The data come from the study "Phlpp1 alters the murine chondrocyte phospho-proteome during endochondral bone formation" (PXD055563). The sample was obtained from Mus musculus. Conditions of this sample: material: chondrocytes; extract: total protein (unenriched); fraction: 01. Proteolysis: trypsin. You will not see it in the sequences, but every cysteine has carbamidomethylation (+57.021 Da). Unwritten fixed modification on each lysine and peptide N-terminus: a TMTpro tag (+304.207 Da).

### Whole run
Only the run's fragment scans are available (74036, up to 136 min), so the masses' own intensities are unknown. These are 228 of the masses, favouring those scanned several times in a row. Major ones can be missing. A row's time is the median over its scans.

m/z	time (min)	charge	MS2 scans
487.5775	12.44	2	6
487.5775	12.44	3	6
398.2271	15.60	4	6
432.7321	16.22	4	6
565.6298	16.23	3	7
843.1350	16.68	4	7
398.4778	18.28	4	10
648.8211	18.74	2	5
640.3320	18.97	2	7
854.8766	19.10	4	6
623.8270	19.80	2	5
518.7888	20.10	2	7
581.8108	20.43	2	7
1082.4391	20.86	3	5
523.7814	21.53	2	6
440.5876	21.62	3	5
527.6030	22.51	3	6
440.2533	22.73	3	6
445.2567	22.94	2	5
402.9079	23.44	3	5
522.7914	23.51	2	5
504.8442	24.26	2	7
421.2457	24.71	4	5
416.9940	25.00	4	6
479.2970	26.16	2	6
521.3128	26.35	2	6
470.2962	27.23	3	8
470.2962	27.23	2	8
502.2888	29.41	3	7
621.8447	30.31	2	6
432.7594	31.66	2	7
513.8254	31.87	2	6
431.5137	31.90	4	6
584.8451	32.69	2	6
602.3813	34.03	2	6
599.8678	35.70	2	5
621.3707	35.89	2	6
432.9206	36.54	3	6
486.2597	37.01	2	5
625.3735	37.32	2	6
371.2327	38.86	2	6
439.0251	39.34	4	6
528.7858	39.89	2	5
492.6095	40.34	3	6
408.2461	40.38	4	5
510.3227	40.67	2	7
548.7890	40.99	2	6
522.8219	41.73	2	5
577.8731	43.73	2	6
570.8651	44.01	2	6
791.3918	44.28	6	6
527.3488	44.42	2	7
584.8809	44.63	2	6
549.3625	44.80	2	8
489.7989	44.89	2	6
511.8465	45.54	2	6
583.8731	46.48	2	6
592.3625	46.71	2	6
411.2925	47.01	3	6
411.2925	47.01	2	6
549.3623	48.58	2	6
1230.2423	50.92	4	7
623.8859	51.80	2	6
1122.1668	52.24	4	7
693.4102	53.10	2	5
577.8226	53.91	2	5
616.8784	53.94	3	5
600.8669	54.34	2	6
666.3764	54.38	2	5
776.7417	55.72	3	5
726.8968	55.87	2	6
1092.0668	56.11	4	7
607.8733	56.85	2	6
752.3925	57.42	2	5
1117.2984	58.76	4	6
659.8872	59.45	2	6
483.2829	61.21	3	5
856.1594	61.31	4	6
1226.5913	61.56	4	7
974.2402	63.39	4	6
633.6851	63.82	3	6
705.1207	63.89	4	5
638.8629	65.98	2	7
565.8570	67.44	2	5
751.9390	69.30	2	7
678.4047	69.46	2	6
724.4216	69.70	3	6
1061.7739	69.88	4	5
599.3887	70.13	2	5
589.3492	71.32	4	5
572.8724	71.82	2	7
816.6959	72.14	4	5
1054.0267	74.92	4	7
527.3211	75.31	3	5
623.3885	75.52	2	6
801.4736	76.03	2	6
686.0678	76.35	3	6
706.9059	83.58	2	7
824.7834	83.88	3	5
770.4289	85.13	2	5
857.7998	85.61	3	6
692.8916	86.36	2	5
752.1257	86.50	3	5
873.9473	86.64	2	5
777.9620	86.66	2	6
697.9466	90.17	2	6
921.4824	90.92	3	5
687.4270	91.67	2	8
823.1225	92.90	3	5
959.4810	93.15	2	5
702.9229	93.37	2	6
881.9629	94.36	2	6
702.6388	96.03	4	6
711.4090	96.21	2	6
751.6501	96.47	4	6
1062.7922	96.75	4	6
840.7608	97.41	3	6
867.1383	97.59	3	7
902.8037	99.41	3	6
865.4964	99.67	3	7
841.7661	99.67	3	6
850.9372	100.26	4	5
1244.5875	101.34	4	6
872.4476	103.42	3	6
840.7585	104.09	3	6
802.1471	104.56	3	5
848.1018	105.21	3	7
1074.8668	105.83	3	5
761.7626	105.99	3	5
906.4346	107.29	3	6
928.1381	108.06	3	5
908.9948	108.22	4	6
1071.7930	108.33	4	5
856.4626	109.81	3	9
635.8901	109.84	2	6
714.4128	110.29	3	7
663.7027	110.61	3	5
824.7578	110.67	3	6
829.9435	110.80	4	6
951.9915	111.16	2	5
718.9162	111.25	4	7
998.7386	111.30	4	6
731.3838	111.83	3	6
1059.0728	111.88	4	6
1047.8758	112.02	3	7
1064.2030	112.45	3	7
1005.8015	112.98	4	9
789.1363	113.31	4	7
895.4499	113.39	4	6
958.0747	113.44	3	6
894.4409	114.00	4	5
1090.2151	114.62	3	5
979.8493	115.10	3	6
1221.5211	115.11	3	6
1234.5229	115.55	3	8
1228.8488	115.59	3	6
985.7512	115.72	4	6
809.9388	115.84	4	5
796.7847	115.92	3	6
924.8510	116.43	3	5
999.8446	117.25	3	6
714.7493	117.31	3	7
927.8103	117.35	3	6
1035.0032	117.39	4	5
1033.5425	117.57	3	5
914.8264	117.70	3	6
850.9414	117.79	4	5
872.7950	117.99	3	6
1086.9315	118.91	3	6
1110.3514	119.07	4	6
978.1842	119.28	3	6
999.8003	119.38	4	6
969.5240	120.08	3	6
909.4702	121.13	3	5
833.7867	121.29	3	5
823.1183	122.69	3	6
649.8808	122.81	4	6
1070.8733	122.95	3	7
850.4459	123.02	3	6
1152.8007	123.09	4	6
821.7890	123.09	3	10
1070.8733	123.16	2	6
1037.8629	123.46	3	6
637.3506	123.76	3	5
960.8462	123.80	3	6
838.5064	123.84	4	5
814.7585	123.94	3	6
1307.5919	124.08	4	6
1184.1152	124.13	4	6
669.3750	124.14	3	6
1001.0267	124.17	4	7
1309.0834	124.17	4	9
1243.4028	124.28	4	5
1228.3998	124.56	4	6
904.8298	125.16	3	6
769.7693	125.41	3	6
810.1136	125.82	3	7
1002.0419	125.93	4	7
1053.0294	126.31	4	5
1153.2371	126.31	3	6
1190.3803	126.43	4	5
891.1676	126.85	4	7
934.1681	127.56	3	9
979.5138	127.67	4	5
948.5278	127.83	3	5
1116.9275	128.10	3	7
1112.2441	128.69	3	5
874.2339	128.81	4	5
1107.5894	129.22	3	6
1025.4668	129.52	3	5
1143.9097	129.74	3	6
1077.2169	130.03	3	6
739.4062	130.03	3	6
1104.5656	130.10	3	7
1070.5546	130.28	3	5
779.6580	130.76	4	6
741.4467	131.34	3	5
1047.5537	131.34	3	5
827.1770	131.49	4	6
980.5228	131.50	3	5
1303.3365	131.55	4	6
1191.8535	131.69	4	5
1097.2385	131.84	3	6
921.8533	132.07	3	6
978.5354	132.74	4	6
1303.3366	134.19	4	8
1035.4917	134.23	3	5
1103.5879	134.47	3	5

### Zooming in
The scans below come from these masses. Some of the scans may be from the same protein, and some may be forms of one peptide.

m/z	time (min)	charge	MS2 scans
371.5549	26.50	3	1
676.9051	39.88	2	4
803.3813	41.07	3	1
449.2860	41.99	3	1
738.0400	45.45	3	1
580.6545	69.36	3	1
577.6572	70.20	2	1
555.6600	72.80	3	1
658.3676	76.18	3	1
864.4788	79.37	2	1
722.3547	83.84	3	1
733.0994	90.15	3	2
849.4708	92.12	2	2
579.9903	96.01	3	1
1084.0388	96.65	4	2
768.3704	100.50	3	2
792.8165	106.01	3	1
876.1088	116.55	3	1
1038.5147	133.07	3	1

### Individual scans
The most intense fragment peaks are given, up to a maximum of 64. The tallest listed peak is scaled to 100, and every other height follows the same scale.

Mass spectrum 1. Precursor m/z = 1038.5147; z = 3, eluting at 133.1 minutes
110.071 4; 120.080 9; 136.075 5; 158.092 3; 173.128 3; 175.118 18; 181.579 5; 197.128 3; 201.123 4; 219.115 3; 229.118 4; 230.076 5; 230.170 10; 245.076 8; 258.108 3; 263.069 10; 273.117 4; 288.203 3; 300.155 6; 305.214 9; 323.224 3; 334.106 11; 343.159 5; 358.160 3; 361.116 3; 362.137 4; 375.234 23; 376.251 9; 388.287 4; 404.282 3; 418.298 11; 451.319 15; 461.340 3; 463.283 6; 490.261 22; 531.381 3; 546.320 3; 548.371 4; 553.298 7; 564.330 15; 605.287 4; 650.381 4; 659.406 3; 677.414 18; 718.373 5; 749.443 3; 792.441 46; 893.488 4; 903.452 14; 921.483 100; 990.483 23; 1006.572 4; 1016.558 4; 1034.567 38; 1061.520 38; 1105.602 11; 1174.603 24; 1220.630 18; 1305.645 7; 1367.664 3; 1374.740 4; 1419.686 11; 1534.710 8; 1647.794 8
Explained peaks: 175.118 = y1 +R; 288.203 = y2 +I; 375.234 = y3 +S; 490.261 = y4 +D; 605.287 = y5 +D; 718.373 = y6 +L; 903.452 = y8 +GQ; 990.483 = y9 +S; 1061.520 = y10 +A; 1174.603 = y11 +I; 1305.645 = y12 +M; 1419.686 = y13 +N; 1534.710 = y14 +D; 1647.794 = y15 +L; 376.251 = b1 +A; 463.283 = b2 +S; 564.330 = b3 +T; 677.414 = b4 +L; 792.441 = b5 +D; 921.483 = b6 +E; 1034.567 = b7 +I; 1105.602 = b8 +A; 1220.630 = b9 +D; 1367.664 = b10 +M[+15.9949]; 158.092 = y1-NH3; 546.320 = b3-H2O; 659.406 = b4-H2O; 1016.558 = b7-H2O; 893.488 = a6; 1006.572 = a7; 173.128 = internal SI-CO; 201.123 = internal SI; 229.118 = internal LD; 230.076 = internal DN; 245.076 = internal DE; 263.069 = internal DM[+15.9949]; 273.117 = internal SGQ; 300.155 = internal IAD; 334.106 = internal ADM[+15.9949]; 343.159 = internal LDN; 358.160 = internal LDE; 361.116 = internal DNM; 362.137 = internal DM[+15.9949]V; 305.214 = tag ion
Interpretation: ASTLDEIADM[+15.9949]VLDNMIASGQLDDSIR, high
From: Sodium bicarbonate cotransporter 3 (Slc4a7, Q8BTY2)

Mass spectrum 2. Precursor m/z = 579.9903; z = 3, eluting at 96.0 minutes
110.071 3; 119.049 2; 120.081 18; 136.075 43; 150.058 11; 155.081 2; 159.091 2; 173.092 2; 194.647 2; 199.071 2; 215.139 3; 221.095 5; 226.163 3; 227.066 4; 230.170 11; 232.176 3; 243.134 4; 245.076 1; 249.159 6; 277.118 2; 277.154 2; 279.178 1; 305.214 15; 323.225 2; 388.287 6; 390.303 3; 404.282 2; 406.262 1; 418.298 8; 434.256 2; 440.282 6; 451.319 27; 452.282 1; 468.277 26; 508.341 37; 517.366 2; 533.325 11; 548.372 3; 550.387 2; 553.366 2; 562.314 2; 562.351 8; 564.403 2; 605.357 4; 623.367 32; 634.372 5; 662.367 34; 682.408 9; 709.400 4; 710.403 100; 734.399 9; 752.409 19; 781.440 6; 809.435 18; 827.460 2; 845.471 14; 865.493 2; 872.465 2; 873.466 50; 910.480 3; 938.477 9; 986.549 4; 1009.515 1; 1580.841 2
Explained peaks: 451.319 = y1 +K; 226.163 = y1++; 508.341 = y2 +G; 623.367 = y3 +D; 752.409 = y4 +E; 865.493 = y5 +L; 468.277 = b1 +Y; 710.403 = b3 +LE; 873.466 = b4 +Y; 986.549 = b5 +L; 605.357 = y3-H2O; 734.399 = y4-H2O; 440.282 = a1; 553.366 = a2; 682.408 = a3; 845.471 = a4; 215.139 = internal LE-CO; 227.066 = internal ED-H2O; 243.134 = internal LE; 245.076 = internal ED; 249.159 = internal YL-CO; 277.154 = internal YL; 136.075 = imm(Y); 305.214 = tag ion
Interpretation: YLEYLEDGK, high
From: WD repeat-containing protein 26 (Wdr26, Q8C6G8)
Another precursor seems to contribute: IDEFEAM/2 at m/z 579.79, with 150.058 = y1; 221.095 = y2; 533.325 = b2; 662.367 = b3; 809.435 = b4; 938.477 = b5; 1009.515 = b6

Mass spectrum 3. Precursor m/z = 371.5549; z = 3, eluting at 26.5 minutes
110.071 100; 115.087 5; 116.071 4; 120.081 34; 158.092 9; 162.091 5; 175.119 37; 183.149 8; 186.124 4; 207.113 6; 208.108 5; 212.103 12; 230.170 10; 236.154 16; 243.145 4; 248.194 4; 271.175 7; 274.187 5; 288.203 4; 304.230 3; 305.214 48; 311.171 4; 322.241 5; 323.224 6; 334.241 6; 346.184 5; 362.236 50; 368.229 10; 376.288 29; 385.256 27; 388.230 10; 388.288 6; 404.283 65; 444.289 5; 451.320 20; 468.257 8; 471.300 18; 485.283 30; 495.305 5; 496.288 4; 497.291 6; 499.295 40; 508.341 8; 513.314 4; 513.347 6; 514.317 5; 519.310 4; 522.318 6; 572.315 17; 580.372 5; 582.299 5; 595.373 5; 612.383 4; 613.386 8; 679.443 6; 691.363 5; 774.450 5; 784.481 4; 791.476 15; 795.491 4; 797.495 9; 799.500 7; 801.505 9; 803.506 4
Explained peaks: 175.119 = y1 +R; 274.187 = y2 +V; 388.230 = y3 +N; 485.283 = y4 +P; 243.145 = y4++; 572.315 = y5 +S; 404.283 = b1 +V; 271.175 = b2++ +H; 158.092 = y1-NH3; 468.257 = y4-NH3; 691.363 = y6-H2O; 346.184 = y6-H2O++; 376.288 = a1; 513.347 = a2; 212.103 = internal PN; 311.171 = internal PNV; 110.071 = imm(H); 305.214 = tag ion
Interpretation: VHSPNVR, high
From: AMP deaminase 2 (Ampd2, Q9DBT5)

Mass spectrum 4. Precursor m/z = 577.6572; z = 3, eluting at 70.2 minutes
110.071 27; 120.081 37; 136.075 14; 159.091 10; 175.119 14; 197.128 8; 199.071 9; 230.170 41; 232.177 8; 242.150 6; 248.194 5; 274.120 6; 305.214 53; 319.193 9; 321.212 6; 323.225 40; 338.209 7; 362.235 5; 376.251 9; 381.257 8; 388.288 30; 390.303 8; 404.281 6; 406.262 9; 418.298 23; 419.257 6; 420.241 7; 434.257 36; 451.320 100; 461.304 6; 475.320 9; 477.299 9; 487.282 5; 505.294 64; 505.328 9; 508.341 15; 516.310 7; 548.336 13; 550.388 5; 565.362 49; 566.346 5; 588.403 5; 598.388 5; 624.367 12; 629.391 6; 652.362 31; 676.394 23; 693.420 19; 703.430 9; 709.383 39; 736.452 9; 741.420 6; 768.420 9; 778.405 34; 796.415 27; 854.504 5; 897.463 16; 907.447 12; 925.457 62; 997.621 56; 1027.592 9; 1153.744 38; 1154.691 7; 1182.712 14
Explained peaks: 451.320 = y1 +K; 565.362 = y2 +N; 693.420 = y3 +Q; 434.257 = b1 +E; 505.294 = b2 +A; 652.362 = b3 +F; 709.383 = b4 +G; 796.415 = b5 +S; 925.457 = b6 +E; 548.336 = y2-NH3; 676.394 = y3-NH3; 487.282 = b2-H2O; 778.405 = b5-H2O; 907.447 = b6-H2O; 406.262 = a1; 477.299 = a2; 624.367 = a3; 768.420 = a5; 897.463 = a6; 242.150 = internal LQ; 120.081 = imm(F); 305.214 = tag ion
Interpretation: EAFGSELQNK, high
From: Nondiscriminating glutamyl-tRNA synthetase EARS2, mitochondrial (Ears2, Q9CXJ1)

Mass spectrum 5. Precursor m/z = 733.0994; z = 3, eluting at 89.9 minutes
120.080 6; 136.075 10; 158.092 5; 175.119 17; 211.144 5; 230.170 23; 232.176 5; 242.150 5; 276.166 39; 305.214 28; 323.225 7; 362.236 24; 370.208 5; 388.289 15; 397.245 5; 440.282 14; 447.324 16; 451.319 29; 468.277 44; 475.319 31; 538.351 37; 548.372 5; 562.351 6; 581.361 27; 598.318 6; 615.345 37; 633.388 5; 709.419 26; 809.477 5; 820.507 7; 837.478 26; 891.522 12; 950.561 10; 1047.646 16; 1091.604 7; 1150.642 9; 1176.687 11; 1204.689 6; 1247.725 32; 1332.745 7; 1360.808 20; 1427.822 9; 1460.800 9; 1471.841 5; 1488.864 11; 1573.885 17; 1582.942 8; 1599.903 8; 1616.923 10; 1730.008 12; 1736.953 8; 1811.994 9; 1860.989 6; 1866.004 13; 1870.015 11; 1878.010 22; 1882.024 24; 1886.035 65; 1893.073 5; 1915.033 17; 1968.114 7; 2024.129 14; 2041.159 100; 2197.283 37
Explained peaks: 175.119 = y1 +R; 276.166 = y2 +T; 615.345 = y5 +PLE; 1047.646 = y6 +K; 1176.687 = y7 +E; 1247.725 = y8 +A; 1360.808 = y9 +L; 1488.864 = y10 +Q; 1616.923 = y11 +Q; 1730.008 = y12 +L; 468.277 = b1 +Y; 581.361 = b2 +L; 709.419 = b3 +Q; 837.478 = b4 +Q; 950.561 = b5 +L; 1150.642 = b7 +AE; 1582.942 = b8 +K; 158.092 = y1-NH3; 598.318 = y5-NH3; 1471.841 = y10-NH3; 1599.903 = y11-NH3; 440.282 = a1; 809.477 = a4; 2197.283 = precursor; 370.208 = internal LQQ; 633.388 = internal AEK; 136.075 = imm(Y); 305.214 = tag ion
Interpretation: YLQQLAEKPLETR, high
From: AMP deaminase 2 (Ampd2, Q9DBT5)

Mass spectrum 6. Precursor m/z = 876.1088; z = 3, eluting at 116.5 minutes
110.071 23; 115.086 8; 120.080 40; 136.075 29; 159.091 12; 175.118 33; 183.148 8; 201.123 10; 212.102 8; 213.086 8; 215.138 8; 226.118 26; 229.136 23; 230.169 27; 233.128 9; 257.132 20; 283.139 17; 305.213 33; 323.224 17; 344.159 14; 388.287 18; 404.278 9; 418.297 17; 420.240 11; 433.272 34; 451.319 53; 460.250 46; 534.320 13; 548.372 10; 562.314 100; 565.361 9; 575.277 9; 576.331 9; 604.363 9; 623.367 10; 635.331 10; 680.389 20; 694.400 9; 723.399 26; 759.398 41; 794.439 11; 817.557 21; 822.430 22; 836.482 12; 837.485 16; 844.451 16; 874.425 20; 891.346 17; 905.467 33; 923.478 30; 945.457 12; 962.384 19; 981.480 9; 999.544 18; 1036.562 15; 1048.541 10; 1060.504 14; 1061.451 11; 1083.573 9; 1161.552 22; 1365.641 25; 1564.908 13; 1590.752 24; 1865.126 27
Explained peaks: 175.118 = y1 +R; 460.250 = y4 +LGD; 575.277 = y5 +D; 759.398 = y7 +AL; 874.425 = y8 +D; 1060.504 = y9 +W; 1161.552 = y10 +T; 1365.641 = y12 +GF; 1590.752 = y14 +PQ; 433.272 = b1 +Q; 562.314 = b2 +E; 822.430 = b4 +PY; 923.478 = b5 +T; 1036.562 = b6 +L; 905.467 = b5-H2O; 534.320 = a2; 794.439 = a4; 215.138 = internal TL; 226.118 = internal PQ; 283.139 = internal PQG; 120.080 = imm(F); 136.075 = imm(Y); 159.091 = imm(W); 305.213 = tag ion
Interpretation: QEPYTLPQGFTWDALDLGDR, high
From: Glycylpeptide N-tetradecanoyltransferase 1 (Nmt1, O70310)

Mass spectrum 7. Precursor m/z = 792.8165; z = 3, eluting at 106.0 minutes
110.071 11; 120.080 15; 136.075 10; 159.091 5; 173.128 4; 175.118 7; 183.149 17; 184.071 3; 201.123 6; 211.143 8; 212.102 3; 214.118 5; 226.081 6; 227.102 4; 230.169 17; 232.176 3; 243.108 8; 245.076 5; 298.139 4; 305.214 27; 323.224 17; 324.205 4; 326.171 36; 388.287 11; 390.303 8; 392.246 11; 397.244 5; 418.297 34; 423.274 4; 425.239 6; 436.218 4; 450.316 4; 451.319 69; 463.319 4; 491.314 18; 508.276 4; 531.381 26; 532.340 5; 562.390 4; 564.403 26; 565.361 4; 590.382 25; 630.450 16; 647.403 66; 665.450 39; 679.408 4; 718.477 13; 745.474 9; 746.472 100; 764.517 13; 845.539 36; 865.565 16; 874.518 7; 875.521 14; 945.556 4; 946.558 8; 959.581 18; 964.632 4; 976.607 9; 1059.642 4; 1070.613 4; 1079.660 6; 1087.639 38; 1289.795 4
Explained peaks: 451.319 = y1 +K; 564.403 = y2 +L; 665.450 = y3 +T; 764.517 = y4 +V; 865.565 = y5 +T; 964.632 = y6 +V; 1079.660 = y7 +D; 1289.795 = y9 +PI; 392.246 = b1 +S; 491.314 = b2 +V; 590.382 = b3 +V; 647.403 = b4 +G; 746.472 = b5 +V; 845.539 = b6 +V; 959.581 = b7 +N; 1087.639 = b8 +Q; 1070.613 = b8-NH3; 463.319 = a2; 562.390 = a3; 718.477 = a5; 1059.642 = a8; 173.128 = internal VT-CO; 183.149 = internal PI-CO; 201.123 = internal VT; 211.143 = internal PI; 214.118 = internal VN; 243.108 = internal NQ; 326.171 = internal PID; 425.239 = internal PIDV; 305.214 = tag ion
Interpretation: SVVGVVNQPIDVTVTLK, high
From: Piezo-type mechanosensitive ion channel component 1 (Piezo1, E2JF22)

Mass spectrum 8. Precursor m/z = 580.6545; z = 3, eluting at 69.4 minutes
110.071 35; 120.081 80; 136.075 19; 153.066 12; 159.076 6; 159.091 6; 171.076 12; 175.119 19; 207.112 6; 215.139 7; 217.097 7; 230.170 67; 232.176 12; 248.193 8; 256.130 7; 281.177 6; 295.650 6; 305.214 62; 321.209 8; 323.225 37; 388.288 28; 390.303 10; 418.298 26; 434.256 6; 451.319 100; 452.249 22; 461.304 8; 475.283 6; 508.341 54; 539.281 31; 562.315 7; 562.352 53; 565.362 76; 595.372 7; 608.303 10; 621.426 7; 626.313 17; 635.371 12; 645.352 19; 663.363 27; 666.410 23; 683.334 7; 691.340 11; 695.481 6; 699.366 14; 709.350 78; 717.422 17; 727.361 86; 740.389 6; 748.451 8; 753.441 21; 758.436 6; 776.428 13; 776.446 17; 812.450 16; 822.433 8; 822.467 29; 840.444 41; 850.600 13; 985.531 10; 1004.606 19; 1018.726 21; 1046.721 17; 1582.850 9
Explained peaks: 451.319 = y1 +K; 508.341 = y2 +G; 565.362 = y3 +G; 666.410 = y4 +T; 753.441 = y5 +S; 452.249 = b1 +M[+15.9949]; 539.281 = b2 +S; 626.313 = b3 +S; 727.361 = b4 +T; 840.444 = b5 +I; 475.283 = b2-CH4SO; 562.315 = b3-CH4SO; 608.303 = b3-H2O; 663.363 = b4-CH4SO; 709.350 = b4-H2O; 776.446 = b5-CH4SO; 822.433 = b5-H2O; 699.366 = a4; 812.450 = a5; 159.076 = internal TG; 215.139 = internal TI; 120.081 = imm(F); 305.214 = tag ion
Interpretation: M[+15.9949]SSTIFSTGGK, high
From: Serine/threonine-protein kinase PAK 2 (Pak2, Q8CIN4)

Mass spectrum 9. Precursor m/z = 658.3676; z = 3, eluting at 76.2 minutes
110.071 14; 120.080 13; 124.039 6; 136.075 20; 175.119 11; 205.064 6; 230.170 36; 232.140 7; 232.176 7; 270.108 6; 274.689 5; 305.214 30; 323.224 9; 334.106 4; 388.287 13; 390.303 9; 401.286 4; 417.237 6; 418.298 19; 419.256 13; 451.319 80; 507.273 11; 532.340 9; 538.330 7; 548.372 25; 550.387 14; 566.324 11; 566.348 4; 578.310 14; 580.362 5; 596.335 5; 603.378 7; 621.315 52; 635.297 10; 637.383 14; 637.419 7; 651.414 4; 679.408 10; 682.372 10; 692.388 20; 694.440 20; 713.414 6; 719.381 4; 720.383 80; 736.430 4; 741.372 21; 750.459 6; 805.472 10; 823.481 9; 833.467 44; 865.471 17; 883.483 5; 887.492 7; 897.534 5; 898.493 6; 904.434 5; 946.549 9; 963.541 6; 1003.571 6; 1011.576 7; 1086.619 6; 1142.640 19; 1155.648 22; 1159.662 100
Explained peaks: 451.319 = y1 +K; 550.387 = y2 +V; 637.419 = y3 +S; 694.440 = y4 +G; 823.481 = y5 +E; 507.273 = b2 +SD; 621.315 = b3 +N; 720.383 = b4 +V; 833.467 = b5 +L; 946.549 = b6 +L; 1003.571 = b7 +G; 805.472 = y5-H2O; 963.541 = y7-CH4SO; 692.388 = a4; 334.106 = internal GM[+15.9949]E; 305.214 = tag ion
Interpretation: SDNVLLGM[+15.9949]EGSVK, high
From: Serine/threonine-protein kinase PAK 2 (Pak2, Q8CIN4)

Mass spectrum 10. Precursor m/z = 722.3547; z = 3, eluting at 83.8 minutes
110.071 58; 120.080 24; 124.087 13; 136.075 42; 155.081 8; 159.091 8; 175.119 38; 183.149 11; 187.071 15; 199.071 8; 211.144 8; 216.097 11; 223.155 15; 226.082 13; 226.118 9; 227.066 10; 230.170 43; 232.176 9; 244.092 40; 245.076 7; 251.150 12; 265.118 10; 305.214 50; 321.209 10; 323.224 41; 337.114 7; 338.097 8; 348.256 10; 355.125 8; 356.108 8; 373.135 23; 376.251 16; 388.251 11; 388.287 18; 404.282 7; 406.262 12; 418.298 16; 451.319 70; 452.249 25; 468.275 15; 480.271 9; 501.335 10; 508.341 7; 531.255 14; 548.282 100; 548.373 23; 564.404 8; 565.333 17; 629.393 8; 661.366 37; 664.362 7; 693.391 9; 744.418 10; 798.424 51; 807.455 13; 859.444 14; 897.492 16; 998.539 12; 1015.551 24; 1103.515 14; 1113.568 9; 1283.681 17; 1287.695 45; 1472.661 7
Explained peaks: 175.119 = y1 +R; 226.118 = y3++ +FE; 548.282 = y4 +P; 661.366 = y5 +L; 798.424 = y6 +H; 897.492 = y7 +V; 998.539 = y8 +T; 1113.568 = y9 +D; 1472.661 = y12 +DDE; 452.249 = b1 +M[+15.9949]; 565.333 = b2 +L; 693.391 = b3 +Q; 531.255 = y4-NH3; 501.335 = b2-CH4SO; 629.393 = b3-CH4SO; 744.418 = b4-CH4SO; 859.444 = b5-CH4SO; 1103.515 = b7-CH4SO; 110.071 = imm(H); 120.080 = imm(F); 305.214 = tag ion
Interpretation: M[+15.9949]LQDDEDTVHLPFER, high
From: Sodium bicarbonate cotransporter 3 (Slc4a7, Q8BTY2)

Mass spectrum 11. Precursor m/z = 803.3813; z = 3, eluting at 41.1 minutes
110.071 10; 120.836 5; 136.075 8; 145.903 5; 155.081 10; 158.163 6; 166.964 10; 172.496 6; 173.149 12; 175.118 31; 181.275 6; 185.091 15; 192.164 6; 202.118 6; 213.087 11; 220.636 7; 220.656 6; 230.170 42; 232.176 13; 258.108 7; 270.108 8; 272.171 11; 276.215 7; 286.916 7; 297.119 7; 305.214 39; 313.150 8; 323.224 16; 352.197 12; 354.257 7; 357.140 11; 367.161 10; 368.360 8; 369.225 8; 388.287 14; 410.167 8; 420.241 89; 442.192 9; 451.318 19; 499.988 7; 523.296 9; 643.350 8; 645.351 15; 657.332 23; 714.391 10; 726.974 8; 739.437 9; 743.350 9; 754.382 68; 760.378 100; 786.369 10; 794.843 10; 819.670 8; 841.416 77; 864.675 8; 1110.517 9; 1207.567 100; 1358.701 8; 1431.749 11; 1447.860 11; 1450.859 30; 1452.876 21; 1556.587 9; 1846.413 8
Explained peaks: 175.118 = y1 +R; 272.171 = y2 +P; 369.225 = y3 +P; 657.332 = y7; 754.382 = y8 +P; 841.416 = y9 +S; 1110.517 = y12 +GPD; 1207.567 = y13 +P; 420.241 = b1 +D; 645.351 = b3 +PQ; 760.378 = b4 +D; 352.197 = y3-NH3; 743.350 = b4-NH3; 155.081 = internal PG; 185.091 = internal PS; 213.087 = internal DP; 258.108 = internal QE; 270.108 = internal GPD; 313.150 = internal PSQ; 357.140 = internal GPDS; 367.161 = internal PGPD; 442.192 = internal PSQE; 305.214 = tag ion
Interpretation: DPQDPSQEPGPDSPGGSSPPR, high
From: Piezo-type mechanosensitive ion channel component 1 (Piezo1, E2JF22)

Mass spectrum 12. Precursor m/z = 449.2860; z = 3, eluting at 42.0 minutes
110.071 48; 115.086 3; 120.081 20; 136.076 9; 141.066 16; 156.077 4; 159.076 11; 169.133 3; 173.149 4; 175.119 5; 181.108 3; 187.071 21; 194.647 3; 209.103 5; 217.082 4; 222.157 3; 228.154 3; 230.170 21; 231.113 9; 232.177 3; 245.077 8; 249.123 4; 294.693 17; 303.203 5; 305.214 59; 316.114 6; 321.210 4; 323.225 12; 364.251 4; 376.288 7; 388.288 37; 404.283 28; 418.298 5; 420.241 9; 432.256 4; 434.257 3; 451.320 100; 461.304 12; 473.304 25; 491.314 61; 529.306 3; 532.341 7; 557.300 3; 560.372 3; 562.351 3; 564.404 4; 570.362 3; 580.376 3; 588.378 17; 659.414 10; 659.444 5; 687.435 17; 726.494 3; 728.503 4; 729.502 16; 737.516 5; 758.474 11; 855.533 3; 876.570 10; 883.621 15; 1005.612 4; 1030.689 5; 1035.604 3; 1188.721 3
Explained peaks: 451.320 = y1 +K; 294.693 = y2++ +H; 659.414 = y3 +A; 855.533 = y5 +PV; 404.283 = b1 +V; 491.314 = b2 +S; 687.435 = b4 +PV; 758.474 = b5 +A; 473.304 = b2-H2O; 570.362 = b3-H2O; 376.288 = a1; 560.372 = a3; 659.444 = a4; 181.108 = internal AH-CO; 209.103 = internal AH; 110.071 = imm(H); 305.214 = tag ion
Interpretation: VSPVAHK, high
From: TBC1 domain family member 10A (Tbc1d10a, P58802)

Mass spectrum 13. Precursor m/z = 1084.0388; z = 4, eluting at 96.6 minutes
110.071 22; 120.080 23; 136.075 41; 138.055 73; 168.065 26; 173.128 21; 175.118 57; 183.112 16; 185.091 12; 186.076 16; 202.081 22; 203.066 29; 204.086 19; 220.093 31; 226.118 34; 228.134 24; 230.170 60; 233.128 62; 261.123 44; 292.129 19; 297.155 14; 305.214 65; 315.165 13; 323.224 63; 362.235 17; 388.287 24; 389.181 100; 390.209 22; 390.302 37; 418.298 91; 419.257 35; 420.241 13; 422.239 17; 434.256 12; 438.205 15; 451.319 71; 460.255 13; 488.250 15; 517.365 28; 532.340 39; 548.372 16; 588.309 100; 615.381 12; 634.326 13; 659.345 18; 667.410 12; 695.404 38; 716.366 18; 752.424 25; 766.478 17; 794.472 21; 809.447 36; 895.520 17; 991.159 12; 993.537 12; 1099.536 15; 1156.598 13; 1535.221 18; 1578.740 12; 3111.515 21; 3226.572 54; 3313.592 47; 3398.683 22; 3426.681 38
Explained peaks: no assignments
Interpretation: none found

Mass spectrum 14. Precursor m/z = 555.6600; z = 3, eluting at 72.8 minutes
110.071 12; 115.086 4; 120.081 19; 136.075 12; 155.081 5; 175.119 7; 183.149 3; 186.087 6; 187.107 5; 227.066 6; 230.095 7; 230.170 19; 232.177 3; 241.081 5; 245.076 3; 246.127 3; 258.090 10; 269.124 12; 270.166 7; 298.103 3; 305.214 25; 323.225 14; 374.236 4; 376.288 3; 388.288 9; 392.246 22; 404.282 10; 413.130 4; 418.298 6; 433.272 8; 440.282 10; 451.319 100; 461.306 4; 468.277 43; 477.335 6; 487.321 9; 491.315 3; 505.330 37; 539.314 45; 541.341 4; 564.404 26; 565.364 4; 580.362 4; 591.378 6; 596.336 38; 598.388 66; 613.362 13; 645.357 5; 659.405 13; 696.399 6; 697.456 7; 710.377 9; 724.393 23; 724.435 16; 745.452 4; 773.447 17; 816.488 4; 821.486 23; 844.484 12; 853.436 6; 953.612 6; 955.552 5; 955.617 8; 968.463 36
Explained peaks: 451.319 = y1 +K; 564.404 = y2 +L; 724.435 = y3 +C; 821.486 = y4 +P; 392.246 = b1 +S; 505.330 = b2 +L; 659.405 = b4 +PG; 773.447 = b5 +N; 844.484 = b6 +A; 487.321 = b2-H2O; 477.335 = a2; 745.452 = a5; 816.488 = a6; 269.124 = internal PGN; 305.214 = tag ion
Interpretation: SLPGNAPCLK, high
From: AMP deaminase 2 (Ampd2, Q9DBT5)
Another precursor seems to contribute: YAGQEDVFK/3 at m/z 555.64, with 539.314 = b2; 596.336 = b3; 598.388 = y2; 697.456 = y3; 724.393 = b4; 853.436 = b5; 968.463 = b6

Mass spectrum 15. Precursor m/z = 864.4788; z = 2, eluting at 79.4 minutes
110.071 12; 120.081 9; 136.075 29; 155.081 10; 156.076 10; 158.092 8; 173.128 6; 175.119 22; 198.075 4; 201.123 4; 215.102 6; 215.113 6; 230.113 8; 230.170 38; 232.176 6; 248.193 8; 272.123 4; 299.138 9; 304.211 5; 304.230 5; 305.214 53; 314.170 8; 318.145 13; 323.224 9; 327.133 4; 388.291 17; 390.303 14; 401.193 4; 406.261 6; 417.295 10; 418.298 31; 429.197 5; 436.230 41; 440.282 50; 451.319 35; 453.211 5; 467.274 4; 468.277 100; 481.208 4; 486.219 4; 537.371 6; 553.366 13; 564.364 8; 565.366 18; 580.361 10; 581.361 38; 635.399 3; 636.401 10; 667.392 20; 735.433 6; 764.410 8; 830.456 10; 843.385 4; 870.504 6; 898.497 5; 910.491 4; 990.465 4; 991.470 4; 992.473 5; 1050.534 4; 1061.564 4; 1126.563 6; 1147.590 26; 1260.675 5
Explained peaks: 451.319 = y1 +K; 580.361 = y2 +E; 667.392 = y3 +S; 830.456 = y4 +Y; 1050.534 = y6 +GY; 1147.590 = y7 +P; 1260.675 = y8 +L; 468.277 = b1 +Y; 581.361 = b2 +L; 735.433 = b4 +PG; 898.497 = b5 +Y; 1061.564 = b6 +Y; 440.282 = a1; 553.366 = a2; 870.504 = a5; 155.081 = internal PG; 299.138 = internal YY-CO; 318.145 = internal PGY; 327.133 = internal YY; 481.208 = internal PGYY; 136.075 = imm(Y); 305.214 = tag ion
Interpretation: YLPGYYSEK, high
From: TBC1 domain family member 10A (Tbc1d10a, P58802)

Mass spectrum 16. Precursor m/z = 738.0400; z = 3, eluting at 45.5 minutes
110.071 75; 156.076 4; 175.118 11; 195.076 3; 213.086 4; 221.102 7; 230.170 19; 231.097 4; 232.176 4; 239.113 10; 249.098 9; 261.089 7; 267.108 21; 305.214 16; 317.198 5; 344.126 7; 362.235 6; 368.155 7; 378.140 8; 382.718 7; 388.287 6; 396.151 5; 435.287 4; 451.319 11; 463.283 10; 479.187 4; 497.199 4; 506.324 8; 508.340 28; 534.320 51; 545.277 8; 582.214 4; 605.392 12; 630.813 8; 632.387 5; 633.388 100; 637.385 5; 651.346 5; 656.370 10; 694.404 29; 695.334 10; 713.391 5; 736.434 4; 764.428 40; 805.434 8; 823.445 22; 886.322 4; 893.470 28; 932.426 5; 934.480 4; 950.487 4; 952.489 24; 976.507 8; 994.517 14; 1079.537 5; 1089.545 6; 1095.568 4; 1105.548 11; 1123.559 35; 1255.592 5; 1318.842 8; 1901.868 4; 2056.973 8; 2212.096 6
Explained peaks: 451.319 = y1 +K; 508.340 = y2 +G; 637.385 = y3 +E; 694.404 = y4 +G; 823.445 = y5 +E; 952.489 = y6 +E; 1089.545 = y7 +H; 545.277 = y7++; 362.235 = b1 +G; 463.283 = b2 +T; 534.320 = b3 +A; 633.388 = b4 +V; 764.428 = b5 +M; 893.470 = b6 +E; 994.517 = b7 +T; 1123.559 = b8 +E; 630.813 = b9++ +H; 695.334 = b10++ +E; 805.434 = y5-H2O; 934.480 = y6-H2O; 976.507 = b7-H2O; 1105.548 = b8-H2O; 435.287 = a2; 506.324 = a3; 605.392 = a4; 736.434 = a5; 1095.568 = a8; 2212.096 = precursor; 213.086 = internal ET-H2O; 231.097 = internal ET; 239.113 = internal EH-CO; 249.098 = internal EH-H2O; 261.089 = internal ME; 267.108 = internal EH; 368.155 = internal TEH; 378.140 = internal EHE-H2O; 396.151 = internal EHE; 497.199 = internal ETEH; 110.071 = imm(H); 305.214 = tag ion
Interpretation: GTAVMETEHEEGEGK, high
From: Piezo-type mechanosensitive ion channel component 1 (Piezo1, E2JF22)

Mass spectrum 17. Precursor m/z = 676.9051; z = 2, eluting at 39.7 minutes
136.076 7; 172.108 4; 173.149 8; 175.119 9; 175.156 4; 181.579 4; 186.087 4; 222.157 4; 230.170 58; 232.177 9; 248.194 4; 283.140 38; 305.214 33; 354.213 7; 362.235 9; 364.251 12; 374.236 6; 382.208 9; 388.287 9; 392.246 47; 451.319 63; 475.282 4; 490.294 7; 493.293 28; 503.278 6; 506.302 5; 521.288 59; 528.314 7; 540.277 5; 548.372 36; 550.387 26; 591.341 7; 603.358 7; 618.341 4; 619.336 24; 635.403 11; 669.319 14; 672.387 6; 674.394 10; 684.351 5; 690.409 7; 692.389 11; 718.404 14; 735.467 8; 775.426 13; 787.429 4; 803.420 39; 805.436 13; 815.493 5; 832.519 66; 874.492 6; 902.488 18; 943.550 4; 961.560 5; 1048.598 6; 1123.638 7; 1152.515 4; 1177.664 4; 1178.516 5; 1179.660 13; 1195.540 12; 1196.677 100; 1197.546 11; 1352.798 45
Explained peaks: 451.319 = y1 +K; 548.372 = y2 +P; 635.403 = y3 +S; 362.235 = b1 +G; 490.294 = b2 +Q; 619.336 = b3 +E; 718.404 = b4 +V; 805.436 = b5 +S; 902.488 = b6 +P; 787.429 = b5-H2O; 591.341 = a3; 690.409 = a4; 874.492 = a6; 1352.798 = precursor; 305.214 = tag ion
Interpretation: GQEVSPK, medium; SEPGQVK, very low
From: Ubiquitin carboxyl-terminal hydrolase isozyme L1 (Uchl1, Q9R0P9), if the peptide is right

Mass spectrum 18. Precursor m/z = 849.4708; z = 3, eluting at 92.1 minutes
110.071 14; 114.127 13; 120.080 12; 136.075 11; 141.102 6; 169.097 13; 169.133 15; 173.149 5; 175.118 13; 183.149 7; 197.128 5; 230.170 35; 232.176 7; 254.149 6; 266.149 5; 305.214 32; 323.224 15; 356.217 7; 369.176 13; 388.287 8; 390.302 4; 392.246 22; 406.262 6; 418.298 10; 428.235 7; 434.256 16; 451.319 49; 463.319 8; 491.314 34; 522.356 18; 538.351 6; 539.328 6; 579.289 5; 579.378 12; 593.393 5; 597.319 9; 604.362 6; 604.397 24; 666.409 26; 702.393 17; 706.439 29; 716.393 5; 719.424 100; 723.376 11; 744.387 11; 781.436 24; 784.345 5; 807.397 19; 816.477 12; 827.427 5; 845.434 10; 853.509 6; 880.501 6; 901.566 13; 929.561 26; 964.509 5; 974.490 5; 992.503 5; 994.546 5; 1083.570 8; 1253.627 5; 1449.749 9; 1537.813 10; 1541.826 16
Explained peaks: 451.319 = y1 +K; 522.356 = y2 +A; 579.378 = y3 +G; 666.409 = y4 +S; 781.436 = y5 +D; 880.501 = y6 +V; 994.546 = y7 +N; 1253.627 = y10 +GDS; 1449.749 = y12 +PV; 392.246 = b1 +S; 491.314 = b2 +V; 604.397 = b3 +I; 719.424 = b4 +D; 816.477 = b5 +P; 929.561 = b6 +I; 463.319 = a2; 901.566 = a6; 141.102 = internal PA-CO; 169.097 = internal PA; 169.133 = internal PV-CO; 197.128 = internal PV; 254.149 = internal PVG; 266.149 = internal PAP; 369.176 = internal PVGD; 305.214 = tag ion
Interpretation: SVIDPIPAPVGDSNVDSGAK, high
From: Serine/threonine-protein kinase PAK 2 (Pak2, Q8CIN4)
Another precursor seems to contribute: EYFTFPASK/2 at m/z 849.47, with 538.351 = y2; 597.319 = b2; 706.439 = y4; 744.387 = b3; 845.434 = b4; 853.509 = y5; 992.503 = b5

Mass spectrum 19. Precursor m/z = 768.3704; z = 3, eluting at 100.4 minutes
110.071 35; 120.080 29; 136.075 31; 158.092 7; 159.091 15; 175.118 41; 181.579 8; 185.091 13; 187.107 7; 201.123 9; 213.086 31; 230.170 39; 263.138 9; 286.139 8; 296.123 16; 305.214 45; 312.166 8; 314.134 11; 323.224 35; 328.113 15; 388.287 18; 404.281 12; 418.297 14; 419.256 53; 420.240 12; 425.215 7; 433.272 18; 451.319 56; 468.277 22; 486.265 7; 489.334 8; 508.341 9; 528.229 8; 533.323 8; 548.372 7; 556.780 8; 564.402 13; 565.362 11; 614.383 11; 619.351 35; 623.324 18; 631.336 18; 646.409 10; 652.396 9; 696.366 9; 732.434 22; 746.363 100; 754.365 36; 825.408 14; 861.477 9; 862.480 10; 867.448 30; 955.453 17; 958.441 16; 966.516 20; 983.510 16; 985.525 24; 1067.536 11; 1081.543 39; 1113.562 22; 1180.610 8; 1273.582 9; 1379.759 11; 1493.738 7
Explained peaks: 175.118 = y1 +R; 419.256 = b1 +N; 631.336 = b3 +PD; 746.363 = b4 +D; 958.441 = b6 +PD; 1273.582 = b9 +TVD; 158.092 = y1-NH3; 754.365 = y6-CH4SO; 867.448 = y7-CH4SO; 966.516 = y8-CH4SO; 1081.543 = y9-CH4SO; 1180.610 = y10-CH4SO; 1493.738 = y13-CH4SO; 825.408 = b5-H2O; 296.123 = internal PDT-H2O; 314.134 = internal PDT; 328.113 = internal PDD; 528.229 = internal PDTVD; 110.071 = imm(H); 305.214 = tag ion
Interpretation: NPDDPDTVDVIM[+15.9949]HMLDR, low; NPDDPDTVDVIMHM[+15.9949]LDR, low
From: Filaggrin-2 (FLG2, Q5D862, Homo sapiens), a common contaminant

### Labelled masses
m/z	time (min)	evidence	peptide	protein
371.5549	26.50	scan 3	VHSPNVR	Ampd2
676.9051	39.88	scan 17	GQEVSPK (uncertain)	Uchl1, if the peptide is right
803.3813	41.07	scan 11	DPQDPSQEPGPDSPGGSSPPR	Piezo1
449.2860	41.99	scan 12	VSPVAHK	Tbc1d10a
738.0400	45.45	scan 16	GTAVMETEHEEGEGK	Piezo1
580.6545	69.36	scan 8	M[+15.9949]SSTIFSTGGK	Pak2
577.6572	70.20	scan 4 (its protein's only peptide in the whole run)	EAFGSELQNK	Ears2 (rests on one peptide)
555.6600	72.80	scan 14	SLPGNAPCLK	Ampd2
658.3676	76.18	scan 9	SDNVLLGM[+15.9949]EGSVK	Pak2
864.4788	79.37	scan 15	YLPGYYSEK	Tbc1d10a
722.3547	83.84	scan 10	M[+15.9949]LQDDEDTVHLPFER	Slc4a7
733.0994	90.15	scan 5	YLQQLAEKPLETR	Ampd2
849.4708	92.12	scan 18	SVIDPIPAPVGDSNVDSGAK	Pak2
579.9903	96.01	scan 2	YLEYLEDGK	Wdr26
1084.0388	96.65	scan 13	unassigned	-
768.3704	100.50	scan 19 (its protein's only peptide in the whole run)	NPDDPDTVDVIM[+15.9949]HMLDR (site uncertain)	FLG2 of Homo sapiens, a contaminant (rests on one peptide)
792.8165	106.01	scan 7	SVVGVVNQPIDVTVTLK	Piezo1
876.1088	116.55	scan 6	QEPYTLPQGFTWDALDLGDR	Nmt1
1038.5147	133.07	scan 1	ASTLDEIADM[+15.9949]VLDNMIASGQLDDSIR	Slc4a7

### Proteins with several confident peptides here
- Scans 1 and 10: 2 peptides of Sodium bicarbonate cotransporter 3 (Slc4a7, Q8BTY2). These scans cover residues 185-210 and 944-958 of its 1034 residues.
- Scans 3, 5 and 14: 3 peptides of AMP deaminase 2 (Ampd2, Q9DBT5). These scans cover residues 45-54, 215-227 and 509-515 of its 824 residues.
- Scans 7, 11 and 16: 3 peptides of Piezo-type mechanosensitive ion channel component 1 (Piezo1, E2JF22). These scans cover residues 1373-1393, 1901-1915 and 2215-2231 of its 2547 residues.
- Scans 8, 9 and 18: 3 peptides of Serine/threonine-protein kinase PAK 2 (Pak2, Q8CIN4). These scans cover residues 18-28, 197-216 and 371-383 of its 524 residues.
- Scans 12 and 15: 2 peptides of TBC1 domain family member 10A (Tbc1d10a, P58802). These scans cover residues 226-234 and 252-258 of its 500 residues.